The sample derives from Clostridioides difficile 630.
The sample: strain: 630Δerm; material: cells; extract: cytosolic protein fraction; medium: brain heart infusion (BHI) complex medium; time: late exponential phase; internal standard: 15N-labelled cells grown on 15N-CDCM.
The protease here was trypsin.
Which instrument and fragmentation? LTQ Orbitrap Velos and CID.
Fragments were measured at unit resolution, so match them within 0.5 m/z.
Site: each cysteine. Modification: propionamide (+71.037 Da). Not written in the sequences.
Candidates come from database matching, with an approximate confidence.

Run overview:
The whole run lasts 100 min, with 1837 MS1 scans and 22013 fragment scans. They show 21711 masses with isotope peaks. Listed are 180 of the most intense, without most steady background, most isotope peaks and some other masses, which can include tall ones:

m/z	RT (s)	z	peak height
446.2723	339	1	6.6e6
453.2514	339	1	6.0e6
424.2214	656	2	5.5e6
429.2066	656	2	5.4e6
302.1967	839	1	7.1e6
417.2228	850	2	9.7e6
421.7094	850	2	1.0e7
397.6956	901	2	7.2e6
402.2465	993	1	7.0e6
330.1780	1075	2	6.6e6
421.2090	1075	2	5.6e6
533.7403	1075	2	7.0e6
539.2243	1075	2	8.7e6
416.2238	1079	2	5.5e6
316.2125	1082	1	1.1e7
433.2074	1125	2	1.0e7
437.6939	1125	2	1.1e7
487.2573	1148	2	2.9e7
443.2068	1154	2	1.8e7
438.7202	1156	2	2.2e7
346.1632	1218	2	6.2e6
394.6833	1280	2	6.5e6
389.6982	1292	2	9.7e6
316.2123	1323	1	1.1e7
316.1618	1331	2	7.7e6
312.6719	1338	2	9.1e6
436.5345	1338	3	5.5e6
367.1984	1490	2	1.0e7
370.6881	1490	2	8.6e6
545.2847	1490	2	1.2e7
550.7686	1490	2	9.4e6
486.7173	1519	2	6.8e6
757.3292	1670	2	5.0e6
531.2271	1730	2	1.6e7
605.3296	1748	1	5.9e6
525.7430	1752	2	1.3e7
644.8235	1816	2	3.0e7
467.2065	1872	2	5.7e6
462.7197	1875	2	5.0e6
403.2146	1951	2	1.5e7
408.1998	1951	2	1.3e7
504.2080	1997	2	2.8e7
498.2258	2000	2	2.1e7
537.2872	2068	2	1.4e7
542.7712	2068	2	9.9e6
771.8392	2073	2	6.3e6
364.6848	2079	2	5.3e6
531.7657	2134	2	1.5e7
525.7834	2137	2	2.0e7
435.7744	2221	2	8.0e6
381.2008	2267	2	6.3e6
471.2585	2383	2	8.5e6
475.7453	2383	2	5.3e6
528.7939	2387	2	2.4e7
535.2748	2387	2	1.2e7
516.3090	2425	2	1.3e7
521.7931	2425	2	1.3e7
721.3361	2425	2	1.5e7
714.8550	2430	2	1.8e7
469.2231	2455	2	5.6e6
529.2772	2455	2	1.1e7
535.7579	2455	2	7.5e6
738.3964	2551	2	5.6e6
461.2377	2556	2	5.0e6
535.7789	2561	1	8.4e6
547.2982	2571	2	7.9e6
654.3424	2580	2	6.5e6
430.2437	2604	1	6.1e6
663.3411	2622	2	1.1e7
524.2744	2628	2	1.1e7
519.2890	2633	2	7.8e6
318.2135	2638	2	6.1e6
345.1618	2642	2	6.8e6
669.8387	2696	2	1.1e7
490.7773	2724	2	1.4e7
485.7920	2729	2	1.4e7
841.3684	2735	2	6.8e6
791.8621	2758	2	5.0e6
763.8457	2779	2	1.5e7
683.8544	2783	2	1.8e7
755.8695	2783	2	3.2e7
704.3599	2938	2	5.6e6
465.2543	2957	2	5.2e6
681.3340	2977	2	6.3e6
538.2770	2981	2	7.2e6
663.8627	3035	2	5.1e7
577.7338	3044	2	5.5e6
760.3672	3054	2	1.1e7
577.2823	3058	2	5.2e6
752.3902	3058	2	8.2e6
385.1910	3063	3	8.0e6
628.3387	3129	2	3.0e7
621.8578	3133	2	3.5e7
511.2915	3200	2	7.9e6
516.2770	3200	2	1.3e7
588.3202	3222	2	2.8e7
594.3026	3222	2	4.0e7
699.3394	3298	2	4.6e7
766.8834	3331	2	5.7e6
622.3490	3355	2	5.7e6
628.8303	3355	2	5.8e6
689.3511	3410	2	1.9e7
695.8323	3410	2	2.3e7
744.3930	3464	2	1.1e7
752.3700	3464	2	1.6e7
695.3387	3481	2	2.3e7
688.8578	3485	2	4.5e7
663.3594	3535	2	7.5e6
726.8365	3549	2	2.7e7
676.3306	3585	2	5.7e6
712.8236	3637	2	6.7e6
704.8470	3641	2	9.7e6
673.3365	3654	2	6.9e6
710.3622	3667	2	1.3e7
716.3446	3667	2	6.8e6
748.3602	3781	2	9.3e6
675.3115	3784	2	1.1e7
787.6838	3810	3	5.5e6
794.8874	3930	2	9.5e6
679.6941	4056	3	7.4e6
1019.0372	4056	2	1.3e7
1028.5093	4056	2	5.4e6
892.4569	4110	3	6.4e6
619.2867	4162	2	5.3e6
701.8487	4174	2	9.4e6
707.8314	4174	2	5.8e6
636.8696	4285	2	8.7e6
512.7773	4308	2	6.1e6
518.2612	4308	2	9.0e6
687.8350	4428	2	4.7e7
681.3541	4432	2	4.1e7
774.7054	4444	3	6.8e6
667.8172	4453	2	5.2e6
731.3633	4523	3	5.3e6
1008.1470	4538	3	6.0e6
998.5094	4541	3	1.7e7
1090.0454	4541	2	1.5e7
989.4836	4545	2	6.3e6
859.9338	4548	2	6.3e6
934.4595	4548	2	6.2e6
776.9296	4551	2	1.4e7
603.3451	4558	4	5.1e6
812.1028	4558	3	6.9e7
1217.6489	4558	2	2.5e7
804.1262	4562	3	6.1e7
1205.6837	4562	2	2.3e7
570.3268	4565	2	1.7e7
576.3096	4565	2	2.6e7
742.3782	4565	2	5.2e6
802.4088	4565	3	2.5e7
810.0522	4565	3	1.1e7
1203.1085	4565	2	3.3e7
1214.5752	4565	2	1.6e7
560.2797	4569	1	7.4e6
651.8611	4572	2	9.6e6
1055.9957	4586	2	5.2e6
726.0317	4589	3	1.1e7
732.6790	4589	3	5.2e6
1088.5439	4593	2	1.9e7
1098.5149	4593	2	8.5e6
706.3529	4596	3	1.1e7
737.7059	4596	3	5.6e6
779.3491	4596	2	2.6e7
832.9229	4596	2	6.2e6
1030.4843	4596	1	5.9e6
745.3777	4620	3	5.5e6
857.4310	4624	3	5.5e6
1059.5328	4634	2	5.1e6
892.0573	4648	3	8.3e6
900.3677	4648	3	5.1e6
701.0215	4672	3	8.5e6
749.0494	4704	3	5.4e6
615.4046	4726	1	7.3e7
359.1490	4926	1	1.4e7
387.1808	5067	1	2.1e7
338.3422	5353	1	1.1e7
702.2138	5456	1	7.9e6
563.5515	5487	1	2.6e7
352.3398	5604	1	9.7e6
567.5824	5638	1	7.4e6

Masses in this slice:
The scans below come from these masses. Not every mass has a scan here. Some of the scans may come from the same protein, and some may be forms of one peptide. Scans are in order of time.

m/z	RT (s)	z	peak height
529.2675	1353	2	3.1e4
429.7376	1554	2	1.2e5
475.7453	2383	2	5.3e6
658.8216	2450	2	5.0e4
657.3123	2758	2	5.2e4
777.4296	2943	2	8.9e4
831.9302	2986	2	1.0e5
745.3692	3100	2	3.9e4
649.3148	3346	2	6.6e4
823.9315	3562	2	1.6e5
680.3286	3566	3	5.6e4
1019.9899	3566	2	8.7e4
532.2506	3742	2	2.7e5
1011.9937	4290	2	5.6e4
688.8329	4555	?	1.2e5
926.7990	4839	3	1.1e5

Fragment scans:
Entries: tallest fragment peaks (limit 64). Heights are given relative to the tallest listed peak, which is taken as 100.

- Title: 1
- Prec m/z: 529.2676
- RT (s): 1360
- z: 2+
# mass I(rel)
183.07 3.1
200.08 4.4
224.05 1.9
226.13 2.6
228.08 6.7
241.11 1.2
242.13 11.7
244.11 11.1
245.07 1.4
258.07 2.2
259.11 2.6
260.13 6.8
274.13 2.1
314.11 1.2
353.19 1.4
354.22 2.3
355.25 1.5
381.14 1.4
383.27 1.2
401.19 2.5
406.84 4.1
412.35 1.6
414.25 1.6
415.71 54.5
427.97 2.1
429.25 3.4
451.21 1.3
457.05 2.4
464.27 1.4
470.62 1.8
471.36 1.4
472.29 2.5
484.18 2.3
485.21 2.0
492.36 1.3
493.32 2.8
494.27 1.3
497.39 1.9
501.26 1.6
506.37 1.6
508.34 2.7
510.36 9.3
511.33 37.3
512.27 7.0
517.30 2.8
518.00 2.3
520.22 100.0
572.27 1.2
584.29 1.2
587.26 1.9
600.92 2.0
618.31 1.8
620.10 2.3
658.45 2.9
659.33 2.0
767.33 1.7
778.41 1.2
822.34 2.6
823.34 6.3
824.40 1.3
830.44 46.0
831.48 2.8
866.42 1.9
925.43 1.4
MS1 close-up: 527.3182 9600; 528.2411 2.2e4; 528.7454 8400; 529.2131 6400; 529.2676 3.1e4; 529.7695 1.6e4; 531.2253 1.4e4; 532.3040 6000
Assignment: unassigned

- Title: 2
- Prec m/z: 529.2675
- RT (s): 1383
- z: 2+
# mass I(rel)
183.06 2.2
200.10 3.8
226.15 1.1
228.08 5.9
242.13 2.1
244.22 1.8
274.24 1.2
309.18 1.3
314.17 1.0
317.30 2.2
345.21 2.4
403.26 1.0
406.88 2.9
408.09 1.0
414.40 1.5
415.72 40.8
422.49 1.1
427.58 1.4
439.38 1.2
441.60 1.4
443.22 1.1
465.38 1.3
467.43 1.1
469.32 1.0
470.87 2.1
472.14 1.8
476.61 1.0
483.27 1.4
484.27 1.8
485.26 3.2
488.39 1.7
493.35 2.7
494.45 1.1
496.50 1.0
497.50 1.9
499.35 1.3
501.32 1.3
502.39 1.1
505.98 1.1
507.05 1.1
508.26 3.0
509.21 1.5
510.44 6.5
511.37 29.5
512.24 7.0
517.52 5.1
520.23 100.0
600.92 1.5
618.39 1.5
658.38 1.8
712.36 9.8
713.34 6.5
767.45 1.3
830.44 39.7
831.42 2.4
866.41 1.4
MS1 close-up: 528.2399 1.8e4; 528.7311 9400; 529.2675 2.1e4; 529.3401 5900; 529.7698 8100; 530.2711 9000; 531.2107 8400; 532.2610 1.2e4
Assignment: QVPDTNEVR (85%) or something unlisted (15%)
Protein: Electron transfer flavoprotein small subunit (etfB1, Q188I4)
Marked peaks: [(200.10, "a2"), (228.08, "b2"), (406.88, "y7-H2O^2+"), (415.72, "y7^2+"), (520.23, "precursor-H2O^2+"), (830.44, "y7"), (831.42, "y7 isotope")]

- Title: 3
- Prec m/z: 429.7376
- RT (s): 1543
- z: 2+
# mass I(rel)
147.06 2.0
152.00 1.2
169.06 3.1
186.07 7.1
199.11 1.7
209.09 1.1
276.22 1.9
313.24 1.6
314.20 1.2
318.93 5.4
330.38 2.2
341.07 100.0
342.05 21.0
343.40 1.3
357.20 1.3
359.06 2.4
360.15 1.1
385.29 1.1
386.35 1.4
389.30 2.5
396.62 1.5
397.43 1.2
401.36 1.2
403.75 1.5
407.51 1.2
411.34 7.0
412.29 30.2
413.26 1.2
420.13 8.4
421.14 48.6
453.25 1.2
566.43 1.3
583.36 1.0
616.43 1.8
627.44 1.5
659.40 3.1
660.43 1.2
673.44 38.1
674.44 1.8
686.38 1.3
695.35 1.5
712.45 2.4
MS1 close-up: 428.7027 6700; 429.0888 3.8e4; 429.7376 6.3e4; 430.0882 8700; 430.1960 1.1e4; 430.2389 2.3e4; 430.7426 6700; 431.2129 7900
Assignment: GQGNILEK (99%)
Protein: DNA polymerase I (polA, Q18AY7)
Marked peaks: [(169.06, "b2-NH3"), (186.07, "b2"), (389.30, "y3"), (421.14, "precursor-H2O^2+"), (673.44, "y6"), (674.44, "y6 isotope"), (712.45, "b7")]

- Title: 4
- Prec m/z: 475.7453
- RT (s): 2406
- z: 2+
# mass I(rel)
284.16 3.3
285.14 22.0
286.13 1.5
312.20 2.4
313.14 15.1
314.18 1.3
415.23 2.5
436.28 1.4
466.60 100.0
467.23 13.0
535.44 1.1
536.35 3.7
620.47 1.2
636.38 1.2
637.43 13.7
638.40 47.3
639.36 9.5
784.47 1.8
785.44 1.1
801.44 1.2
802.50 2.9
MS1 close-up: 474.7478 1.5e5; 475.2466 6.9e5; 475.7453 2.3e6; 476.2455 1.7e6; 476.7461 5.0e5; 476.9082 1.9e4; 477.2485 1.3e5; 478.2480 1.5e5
Assignment: no reliable match

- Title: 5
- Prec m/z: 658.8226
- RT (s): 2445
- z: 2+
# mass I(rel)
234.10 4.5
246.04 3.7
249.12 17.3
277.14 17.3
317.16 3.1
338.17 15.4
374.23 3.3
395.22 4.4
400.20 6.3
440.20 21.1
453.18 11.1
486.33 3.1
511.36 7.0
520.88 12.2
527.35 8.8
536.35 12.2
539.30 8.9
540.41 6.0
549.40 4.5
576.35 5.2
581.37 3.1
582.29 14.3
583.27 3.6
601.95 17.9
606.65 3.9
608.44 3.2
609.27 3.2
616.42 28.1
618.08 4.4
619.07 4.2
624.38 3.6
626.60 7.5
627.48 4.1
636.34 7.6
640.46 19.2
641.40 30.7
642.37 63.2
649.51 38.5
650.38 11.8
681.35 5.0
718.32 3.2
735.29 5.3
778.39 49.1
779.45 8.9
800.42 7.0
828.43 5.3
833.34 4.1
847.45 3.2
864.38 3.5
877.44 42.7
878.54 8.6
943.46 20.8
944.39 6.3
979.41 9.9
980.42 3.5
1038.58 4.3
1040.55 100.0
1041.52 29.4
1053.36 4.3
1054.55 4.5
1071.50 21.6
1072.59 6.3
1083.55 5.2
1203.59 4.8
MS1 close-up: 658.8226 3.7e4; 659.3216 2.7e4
Assignment: IYYVDSNEVSK (99%)
Protein: DNA polymerase I (polA, Q18AY7)
Marked peaks: [(234.10, "y2"), (249.12, "a2"), (277.14, "b2"), (440.20, "b3"), (511.36, "a4"), (520.88, "y9^2+"), (539.30, "b4"), (576.35, "y5"), (636.34, "b5-H2O"), (649.51, "precursor-H2O^2+"), (778.39, "y7"), (779.45, "y7 isotope"), (877.44, "y8"), (878.54, "y8 isotope"), (1040.55, "y9"), (1041.52, "y9 isotope"), (1083.55, "b9"), (1203.59, "y10")]

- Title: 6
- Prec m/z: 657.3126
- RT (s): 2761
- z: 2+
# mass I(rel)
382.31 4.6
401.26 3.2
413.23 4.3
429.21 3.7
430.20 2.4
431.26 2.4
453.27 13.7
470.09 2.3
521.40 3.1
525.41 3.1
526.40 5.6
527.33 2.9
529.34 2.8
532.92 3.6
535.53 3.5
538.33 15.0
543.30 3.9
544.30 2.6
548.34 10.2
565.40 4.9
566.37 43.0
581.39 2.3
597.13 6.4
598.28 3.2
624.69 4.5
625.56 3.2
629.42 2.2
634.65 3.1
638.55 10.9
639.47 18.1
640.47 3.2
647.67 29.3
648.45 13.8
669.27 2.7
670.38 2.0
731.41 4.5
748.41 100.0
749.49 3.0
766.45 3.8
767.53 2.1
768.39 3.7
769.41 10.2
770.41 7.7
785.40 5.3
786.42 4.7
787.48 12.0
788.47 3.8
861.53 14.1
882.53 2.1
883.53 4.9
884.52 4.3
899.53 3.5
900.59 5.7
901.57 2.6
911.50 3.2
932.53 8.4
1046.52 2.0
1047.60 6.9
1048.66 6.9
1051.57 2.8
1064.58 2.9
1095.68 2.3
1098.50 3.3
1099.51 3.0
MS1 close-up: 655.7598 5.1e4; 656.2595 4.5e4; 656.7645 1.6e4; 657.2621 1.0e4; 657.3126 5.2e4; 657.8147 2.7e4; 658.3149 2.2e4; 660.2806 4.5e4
Assignment: AFYALPEM(ox)NNK (90%)
Protein: DNA polymerase I (polA, Q18AY7)
Marked peaks: [(382.31, "b3"), (453.27, "b4"), (538.33, "a5"), (548.34, "b5-H2O or y9^2+"), (566.37, "b5"), (731.41, "y6-NH3"), (748.41, "y6"), (749.49, "y6 isotope"), (861.53, "y7"), (911.50, "a8"), (932.53, "y8"), (1095.68, "y9")]

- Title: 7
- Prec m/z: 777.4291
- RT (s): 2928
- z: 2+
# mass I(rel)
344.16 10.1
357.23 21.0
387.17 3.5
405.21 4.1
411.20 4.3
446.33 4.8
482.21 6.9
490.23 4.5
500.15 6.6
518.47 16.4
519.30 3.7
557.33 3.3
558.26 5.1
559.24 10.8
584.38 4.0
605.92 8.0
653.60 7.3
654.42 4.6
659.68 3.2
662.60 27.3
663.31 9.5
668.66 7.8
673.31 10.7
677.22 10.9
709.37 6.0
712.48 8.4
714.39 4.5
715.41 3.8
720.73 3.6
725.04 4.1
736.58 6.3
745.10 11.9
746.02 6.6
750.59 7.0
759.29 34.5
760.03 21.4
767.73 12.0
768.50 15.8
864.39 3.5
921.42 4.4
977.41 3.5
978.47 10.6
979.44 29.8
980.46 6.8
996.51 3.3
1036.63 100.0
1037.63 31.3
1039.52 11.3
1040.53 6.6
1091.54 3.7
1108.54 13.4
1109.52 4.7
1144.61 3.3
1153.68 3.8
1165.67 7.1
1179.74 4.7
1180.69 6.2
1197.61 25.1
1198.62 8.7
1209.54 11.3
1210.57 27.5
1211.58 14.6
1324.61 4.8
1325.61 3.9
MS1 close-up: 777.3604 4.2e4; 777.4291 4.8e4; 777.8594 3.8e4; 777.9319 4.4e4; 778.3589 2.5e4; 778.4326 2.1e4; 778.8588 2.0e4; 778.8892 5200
Assignment: ISSTEPNLQNIPIK (99%)
Protein: DNA polymerase I (polA, Q18AY7)
Marked peaks: [(357.23, "y3"), (490.23, "a5"), (584.38, "y5"), (712.48, "y6"), (768.50, "precursor-H2O^2+"), (1036.63, "y9"), (1037.63, "y9 isotope"), (1165.67, "y10"), (1179.74, "b11-H2O"), (1180.69, "b11-NH3"), (1197.61, "b11"), (1198.62, "b11 isotope")]

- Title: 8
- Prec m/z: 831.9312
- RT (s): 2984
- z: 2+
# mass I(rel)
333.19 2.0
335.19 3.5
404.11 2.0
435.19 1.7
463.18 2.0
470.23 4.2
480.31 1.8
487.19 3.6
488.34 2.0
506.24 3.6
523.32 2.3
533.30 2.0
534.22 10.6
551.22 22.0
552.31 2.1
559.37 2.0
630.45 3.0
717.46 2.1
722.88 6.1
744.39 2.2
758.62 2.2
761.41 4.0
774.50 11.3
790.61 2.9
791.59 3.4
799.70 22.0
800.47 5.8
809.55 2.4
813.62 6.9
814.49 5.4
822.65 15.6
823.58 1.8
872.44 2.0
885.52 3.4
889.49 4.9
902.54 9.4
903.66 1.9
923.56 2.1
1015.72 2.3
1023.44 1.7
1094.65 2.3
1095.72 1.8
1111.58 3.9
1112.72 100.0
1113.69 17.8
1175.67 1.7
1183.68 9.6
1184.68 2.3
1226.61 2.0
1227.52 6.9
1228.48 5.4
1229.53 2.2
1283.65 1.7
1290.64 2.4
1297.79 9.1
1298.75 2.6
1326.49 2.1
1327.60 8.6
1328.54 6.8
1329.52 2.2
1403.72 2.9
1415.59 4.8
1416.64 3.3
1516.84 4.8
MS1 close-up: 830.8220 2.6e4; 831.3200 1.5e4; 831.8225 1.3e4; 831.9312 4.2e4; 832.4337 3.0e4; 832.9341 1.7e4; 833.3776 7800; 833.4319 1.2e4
Assignment: FAM(ox)NAPIQGSAADIIK (99%)
Protein: DNA polymerase I (polA, Q18AY7)
Marked peaks: [(463.18, "b4-NH3"), (480.31, "b4"), (488.34, "y4"), (523.32, "a5"), (533.30, "b5-H2O"), (534.22, "b5-NH3"), (551.22, "b5"), (552.31, "b5 isotope"), (559.37, "y5"), (630.45, "y6"), (717.46, "y7"), (744.39, "b7-NH3"), (758.62, "y15^2+"), (761.41, "b7"), (774.50, "y8"), (822.65, "precursor-H2O^2+"), (872.44, "b8-NH3"), (885.52, "y9-NH3"), (889.49, "b8"), (902.54, "y9"), (903.66, "y9 isotope"), (1015.72, "y10"), (1094.65, "y11-H2O"), (1112.72, "y11"), (1113.69, "y11 isotope"), (1175.67, "b12"), (1183.68, "y12"), (1184.68, "y12 isotope"), (1290.64, "b13"), (1297.79, "y13"), (1298.75, "y13 isotope"), (1403.72, "b14"), (1516.84, "b15")]

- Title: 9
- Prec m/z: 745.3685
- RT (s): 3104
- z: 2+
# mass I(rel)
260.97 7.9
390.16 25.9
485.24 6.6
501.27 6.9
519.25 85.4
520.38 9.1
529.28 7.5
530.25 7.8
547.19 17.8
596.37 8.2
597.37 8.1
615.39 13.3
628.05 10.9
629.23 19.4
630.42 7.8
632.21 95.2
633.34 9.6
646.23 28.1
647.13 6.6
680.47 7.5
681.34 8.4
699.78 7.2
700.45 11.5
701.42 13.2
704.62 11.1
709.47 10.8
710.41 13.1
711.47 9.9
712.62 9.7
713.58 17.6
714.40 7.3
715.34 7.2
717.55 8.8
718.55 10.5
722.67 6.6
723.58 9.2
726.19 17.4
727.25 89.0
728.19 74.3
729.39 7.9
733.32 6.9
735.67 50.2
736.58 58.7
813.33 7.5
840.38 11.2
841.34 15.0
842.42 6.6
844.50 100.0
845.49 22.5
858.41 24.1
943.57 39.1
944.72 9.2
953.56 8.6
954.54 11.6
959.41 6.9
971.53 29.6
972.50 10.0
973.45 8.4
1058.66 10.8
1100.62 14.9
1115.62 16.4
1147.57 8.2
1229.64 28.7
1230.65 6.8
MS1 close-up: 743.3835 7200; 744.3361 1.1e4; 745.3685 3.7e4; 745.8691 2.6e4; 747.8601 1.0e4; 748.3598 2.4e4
Assignment: MENGDVVLLENTR (99%)
Protein: Phosphoglycerate kinase (pgk, Q181T8)
Marked peaks: [(260.97, "b2"), (390.16, "y3"), (501.27, "y4-H2O"), (519.25, "y4"), (520.38, "y4 isotope"), (529.28, "b5-H2O"), (530.25, "b5-NH3"), (547.19, "b5"), (615.39, "y11^2+ or y5-NH3"), (629.23, "b6-NH3"), (630.42, "b6-NH3 isotope"), (632.21, "y5"), (633.34, "y5 isotope"), (646.23, "b6"), (647.13, "b6 isotope"), (727.25, "b7-H2O"), (736.58, "precursor-H2O^2+"), (840.38, "b8-H2O"), (841.34, "b8-NH3"), (842.42, "b8-NH3 isotope"), (844.50, "y7"), (845.49, "y7 isotope"), (858.41, "b8"), (943.57, "y8"), (944.72, "y8 isotope"), (953.56, "b9-H2O"), (954.54, "b9-NH3"), (971.53, "b9"), (972.50, "b9 isotope"), (1058.66, "y9"), (1100.62, "b10"), (1115.62, "y10"), (1229.64, "y11"), (1230.65, "y11 isotope")]

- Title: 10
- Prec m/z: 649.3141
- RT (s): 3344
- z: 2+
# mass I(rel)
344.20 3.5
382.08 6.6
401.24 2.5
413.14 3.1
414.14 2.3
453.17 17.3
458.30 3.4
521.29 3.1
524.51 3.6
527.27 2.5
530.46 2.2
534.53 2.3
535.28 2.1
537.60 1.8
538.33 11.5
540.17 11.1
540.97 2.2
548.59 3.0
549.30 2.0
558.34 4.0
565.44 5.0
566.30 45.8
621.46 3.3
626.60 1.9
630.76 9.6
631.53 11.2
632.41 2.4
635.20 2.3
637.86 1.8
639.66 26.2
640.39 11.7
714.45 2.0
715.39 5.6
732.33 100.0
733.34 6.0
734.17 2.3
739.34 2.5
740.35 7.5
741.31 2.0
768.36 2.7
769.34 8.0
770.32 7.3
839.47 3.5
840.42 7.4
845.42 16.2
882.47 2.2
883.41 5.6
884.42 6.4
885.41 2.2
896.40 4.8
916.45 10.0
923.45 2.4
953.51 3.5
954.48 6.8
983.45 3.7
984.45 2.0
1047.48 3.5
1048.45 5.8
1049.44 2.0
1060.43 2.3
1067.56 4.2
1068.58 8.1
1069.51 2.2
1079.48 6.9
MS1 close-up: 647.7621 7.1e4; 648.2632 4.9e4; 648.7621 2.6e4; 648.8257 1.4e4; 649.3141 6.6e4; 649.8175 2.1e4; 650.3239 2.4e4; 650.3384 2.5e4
Relative to scan 6, this peptide measures about 16.00 Da lighter. Recurring here: that scan's b3, b4 and b5. Moved by the same mass: that scan's y6 to 732.33, y7 to 845.42, y8 to 916.45, y9 to 1079.48.
Assignment: AFYALPEMNNK (99%)
Protein: DNA polymerase I (polA, Q18AY7)
Marked peaks: [(382.08, "b3"), (453.17, "b4"), (538.33, "a5"), (540.17, "y9^2+"), (566.30, "b5"), (635.20, "y5"), (640.39, "precursor-H2O^2+"), (715.39, "y6-NH3"), (732.33, "y6"), (733.34, "y6 isotope"), (845.42, "y7"), (916.45, "y8"), (923.45, "b8"), (1079.48, "y9")]

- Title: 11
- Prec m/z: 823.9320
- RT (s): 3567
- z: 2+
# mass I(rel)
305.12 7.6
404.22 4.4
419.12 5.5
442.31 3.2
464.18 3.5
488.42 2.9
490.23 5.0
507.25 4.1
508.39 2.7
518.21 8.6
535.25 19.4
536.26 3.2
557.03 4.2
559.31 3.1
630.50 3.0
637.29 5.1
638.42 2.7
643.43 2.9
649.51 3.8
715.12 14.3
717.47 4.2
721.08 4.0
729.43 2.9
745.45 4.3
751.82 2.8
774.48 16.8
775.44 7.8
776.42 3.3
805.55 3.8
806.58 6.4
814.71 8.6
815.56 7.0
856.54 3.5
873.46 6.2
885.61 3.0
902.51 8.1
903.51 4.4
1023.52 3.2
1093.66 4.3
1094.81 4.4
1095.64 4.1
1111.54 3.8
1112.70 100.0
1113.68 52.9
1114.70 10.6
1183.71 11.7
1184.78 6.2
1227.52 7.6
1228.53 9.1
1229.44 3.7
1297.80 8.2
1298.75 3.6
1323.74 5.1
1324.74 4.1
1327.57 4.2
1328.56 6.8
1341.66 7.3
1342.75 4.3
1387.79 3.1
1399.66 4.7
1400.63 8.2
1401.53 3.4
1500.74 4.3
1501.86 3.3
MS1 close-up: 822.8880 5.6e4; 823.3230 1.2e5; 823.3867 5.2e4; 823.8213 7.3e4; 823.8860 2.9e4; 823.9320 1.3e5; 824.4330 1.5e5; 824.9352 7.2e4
Against scan 8, this peptide measures about 16.00 Da lighter. Shared peaks include scan 8's y4, y5, y6, y8, y9, y11, y12 and y13. Shifted by that mass: that scan's b4 to 464.18, b5 to 535.25, b7 to 745.45, b8 to 873.46, b14 to 1387.79.
Assignment: FAMNAPIQGSAADIIK (99%)
Protein: DNA polymerase I (polA, Q18AY7)
Marked peaks: [(464.18, "b4"), (488.42, "y4"), (507.25, "a5"), (518.21, "b5-NH3"), (535.25, "b5"), (536.26, "b5 isotope"), (557.03, "y11^2+"), (559.31, "y5"), (630.50, "y6"), (649.51, "y13^2+"), (715.12, "y14^2+"), (745.45, "b7"), (774.48, "y8"), (775.44, "y8 isotope"), (814.71, "precursor-H2O^2+"), (873.46, "b8"), (902.51, "y9"), (903.51, "y9 isotope"), (1112.70, "y11"), (1113.68, "y11 isotope"), (1183.71, "y12"), (1184.78, "y12 isotope"), (1297.80, "y13"), (1298.75, "y13 isotope"), (1387.79, "b14"), (1500.74, "b15"), (1501.86, "b15 isotope")]

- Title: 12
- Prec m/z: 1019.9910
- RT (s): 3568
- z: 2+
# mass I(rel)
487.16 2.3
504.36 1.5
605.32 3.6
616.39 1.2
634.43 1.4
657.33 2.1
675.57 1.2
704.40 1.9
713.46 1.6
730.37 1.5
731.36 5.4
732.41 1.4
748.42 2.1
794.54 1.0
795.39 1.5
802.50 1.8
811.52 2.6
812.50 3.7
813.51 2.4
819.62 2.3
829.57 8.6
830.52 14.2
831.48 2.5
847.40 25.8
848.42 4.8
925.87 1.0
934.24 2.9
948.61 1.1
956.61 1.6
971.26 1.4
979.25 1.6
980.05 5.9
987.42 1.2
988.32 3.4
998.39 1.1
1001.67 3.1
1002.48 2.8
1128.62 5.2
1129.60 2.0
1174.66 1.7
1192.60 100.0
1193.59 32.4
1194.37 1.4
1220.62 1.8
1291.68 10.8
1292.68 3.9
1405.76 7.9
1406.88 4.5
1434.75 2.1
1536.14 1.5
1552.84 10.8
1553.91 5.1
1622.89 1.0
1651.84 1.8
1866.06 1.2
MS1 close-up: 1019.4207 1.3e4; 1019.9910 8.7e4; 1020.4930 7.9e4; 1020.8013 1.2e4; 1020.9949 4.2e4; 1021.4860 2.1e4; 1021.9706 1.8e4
Assignment: TASQVFNVPM(ox)EDVTSELR (99%)
Protein: DNA polymerase I (polA, Q18AY7)
Marked peaks: [(504.36, "y4"), (605.32, "y5"), (704.40, "y6"), (731.36, "b7-NH3"), (732.41, "b7-NH3 isotope"), (748.42, "b7"), (829.57, "b8-H2O"), (830.52, "b8-NH3"), (831.48, "b8-NH3 isotope"), (847.40, "b8"), (848.42, "b8 isotope"), (934.24, "y16^2+"), (1192.60, "y10"), (1193.59, "y10 isotope"), (1220.62, "b11"), (1291.68, "y11"), (1292.68, "y11 isotope"), (1405.76, "y12"), (1406.88, "y12 isotope"), (1434.75, "b13"), (1552.84, "y13"), (1553.91, "y13 isotope")]

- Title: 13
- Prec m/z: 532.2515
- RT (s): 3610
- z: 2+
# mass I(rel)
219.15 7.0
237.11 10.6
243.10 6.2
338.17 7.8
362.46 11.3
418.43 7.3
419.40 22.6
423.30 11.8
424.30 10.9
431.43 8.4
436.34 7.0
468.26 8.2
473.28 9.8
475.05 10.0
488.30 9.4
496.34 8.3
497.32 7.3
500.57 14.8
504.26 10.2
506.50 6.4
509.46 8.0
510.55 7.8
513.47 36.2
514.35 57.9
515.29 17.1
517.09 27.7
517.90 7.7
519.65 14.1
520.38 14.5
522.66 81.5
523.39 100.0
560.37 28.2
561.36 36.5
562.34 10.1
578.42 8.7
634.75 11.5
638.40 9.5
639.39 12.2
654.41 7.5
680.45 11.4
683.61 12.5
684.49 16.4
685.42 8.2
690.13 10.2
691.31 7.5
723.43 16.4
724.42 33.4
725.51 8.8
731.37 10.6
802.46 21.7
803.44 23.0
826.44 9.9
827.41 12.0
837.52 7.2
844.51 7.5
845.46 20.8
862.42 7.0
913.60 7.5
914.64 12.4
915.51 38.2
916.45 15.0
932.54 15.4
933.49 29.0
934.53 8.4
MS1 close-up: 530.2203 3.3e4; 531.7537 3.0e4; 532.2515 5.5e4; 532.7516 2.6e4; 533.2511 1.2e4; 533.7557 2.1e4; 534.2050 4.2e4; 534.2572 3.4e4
Assignment: unidentified

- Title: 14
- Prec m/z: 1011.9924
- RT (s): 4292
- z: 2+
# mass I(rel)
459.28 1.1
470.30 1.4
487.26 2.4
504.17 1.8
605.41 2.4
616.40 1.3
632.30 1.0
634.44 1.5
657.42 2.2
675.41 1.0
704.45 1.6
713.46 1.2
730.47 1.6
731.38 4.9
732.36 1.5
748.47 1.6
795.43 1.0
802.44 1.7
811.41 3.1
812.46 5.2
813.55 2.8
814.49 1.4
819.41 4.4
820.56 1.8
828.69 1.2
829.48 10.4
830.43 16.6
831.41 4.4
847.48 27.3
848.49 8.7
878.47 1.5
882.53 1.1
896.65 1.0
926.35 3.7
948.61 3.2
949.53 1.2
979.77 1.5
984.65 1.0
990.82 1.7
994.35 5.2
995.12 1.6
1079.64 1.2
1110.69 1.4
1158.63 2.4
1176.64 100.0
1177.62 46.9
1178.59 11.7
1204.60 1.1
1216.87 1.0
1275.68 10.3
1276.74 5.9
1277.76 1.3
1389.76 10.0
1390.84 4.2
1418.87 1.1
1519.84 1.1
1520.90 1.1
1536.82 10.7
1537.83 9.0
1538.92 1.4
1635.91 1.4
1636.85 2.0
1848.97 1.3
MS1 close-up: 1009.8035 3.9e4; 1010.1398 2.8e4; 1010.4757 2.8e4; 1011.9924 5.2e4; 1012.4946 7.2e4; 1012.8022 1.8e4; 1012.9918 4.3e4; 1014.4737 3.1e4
Relative to scan 12, the neutral mass is about 16.00 Da lighter. Recurring here: that scan's b8, y5 and y6. Shifted by that mass: that scan's b11 to 1204.60, y10 to 1176.64, y11 to 1275.68, y12 to 1389.76, y13 to 1536.82.
Assignment: TASQVFNVPMEDVTSELR (99%)
Protein: DNA polymerase I (polA, Q18AY7)
Marked peaks: [(605.41, "y5"), (704.45, "y6"), (731.38, "b7-NH3"), (732.36, "b7-NH3 isotope"), (829.48, "b8-H2O"), (830.43, "b8-NH3"), (831.41, "b8-NH3 isotope"), (847.48, "b8"), (848.49, "b8 isotope"), (948.61, "y8"), (949.53, "y8 isotope"), (1158.63, "y10-H2O"), (1176.64, "y10"), (1177.62, "y10 isotope"), (1204.60, "b11"), (1275.68, "y11"), (1276.74, "y11 isotope"), (1389.76, "y12"), (1536.82, "y13"), (1537.83, "y13 isotope"), (1848.97, "b17")]

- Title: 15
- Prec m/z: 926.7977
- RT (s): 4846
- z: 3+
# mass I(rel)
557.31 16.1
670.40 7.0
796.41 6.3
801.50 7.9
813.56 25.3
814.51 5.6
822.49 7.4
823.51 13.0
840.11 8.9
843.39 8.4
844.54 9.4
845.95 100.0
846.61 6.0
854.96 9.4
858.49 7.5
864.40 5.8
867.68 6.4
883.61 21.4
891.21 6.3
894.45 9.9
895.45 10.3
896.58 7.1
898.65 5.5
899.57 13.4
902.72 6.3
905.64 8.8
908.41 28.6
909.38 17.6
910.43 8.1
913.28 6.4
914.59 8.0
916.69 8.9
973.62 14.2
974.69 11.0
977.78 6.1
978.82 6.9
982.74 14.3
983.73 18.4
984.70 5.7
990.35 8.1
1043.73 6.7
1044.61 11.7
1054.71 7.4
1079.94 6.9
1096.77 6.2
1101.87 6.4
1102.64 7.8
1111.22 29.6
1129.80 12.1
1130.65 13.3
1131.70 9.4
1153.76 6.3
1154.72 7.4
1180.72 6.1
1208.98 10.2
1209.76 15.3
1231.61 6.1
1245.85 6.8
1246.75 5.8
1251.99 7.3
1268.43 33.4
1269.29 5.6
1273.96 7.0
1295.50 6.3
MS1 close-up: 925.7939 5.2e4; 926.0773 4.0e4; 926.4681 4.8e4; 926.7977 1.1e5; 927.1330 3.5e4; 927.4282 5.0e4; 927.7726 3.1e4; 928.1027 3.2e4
Assignment: ELPMDDLVVGDIVHLSAGDMIPADVR via the M+1 peak (50%) or EIPMDDLVVGDIVHLSAGDMIPADVR via the M+1 peak (50%)
These differ only by I and L, which have the same mass.
Protein: Magnesium-transporting ATPase, P-type 1 (mgtA, Q180M0)
Marked peaks (best match): [(557.31, "y5"), (670.40, "y6"), (796.41, "b7-H2O"), (801.50, "y7"), (813.56, "y23^3+"), (845.95, "y24^3+"), (854.96, "y16^2+"), (867.68, "b16^2+"), (883.61, "y17^2+ or y25^3+"), (895.45, "b8-H2O"), (896.58, "b8-H2O isotope"), (899.57, "y8-NH3"), (916.69, "y8"), (973.62, "y9"), (974.69, "y9 isotope"), (982.74, "y19^2+"), (1044.61, "y10"), (1054.71, "b20^2+"), (1096.77, "y21^2+"), (1111.22, "b21^2+"), (1268.43, "y24^2+")]

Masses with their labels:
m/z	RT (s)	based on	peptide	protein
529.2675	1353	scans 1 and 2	QVPDTNEVR	etfB1
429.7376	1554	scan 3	GQGNILEK	polA
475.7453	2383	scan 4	unlabelled	-
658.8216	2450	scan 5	IYYVDSNEVSK	polA
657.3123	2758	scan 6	AFYALPEM(ox)NNK	polA
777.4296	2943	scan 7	ISSTEPNLQNIPIK	polA
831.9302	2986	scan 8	FAM(ox)NAPIQGSAADIIK	polA
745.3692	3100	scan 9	MENGDVVLLENTR	pgk
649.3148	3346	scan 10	AFYALPEMNNK	polA
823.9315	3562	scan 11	FAMNAPIQGSAADIIK	polA
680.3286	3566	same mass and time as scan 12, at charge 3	TASQVFNVPM(ox)EDVTSELR	polA
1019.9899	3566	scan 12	TASQVFNVPM(ox)EDVTSELR	polA
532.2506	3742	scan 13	unlabelled	-
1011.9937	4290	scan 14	TASQVFNVPMEDVTSELR	polA
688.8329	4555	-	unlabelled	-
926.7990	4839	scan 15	ELPMDDLVVGDIVHLSAGDMIPADVR via the M+1 peak (I or L uncertain)	mgtA

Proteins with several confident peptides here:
- Scans 3, 5, 6, 7, 8, 10, 11, 12 and 14: 6 peptides of DNA polymerase I (polA, Q18AY7). These scans cover residues 17-27, 328-335, 349-359, 623-636, 691-708 and 796-811 of its 882 residues.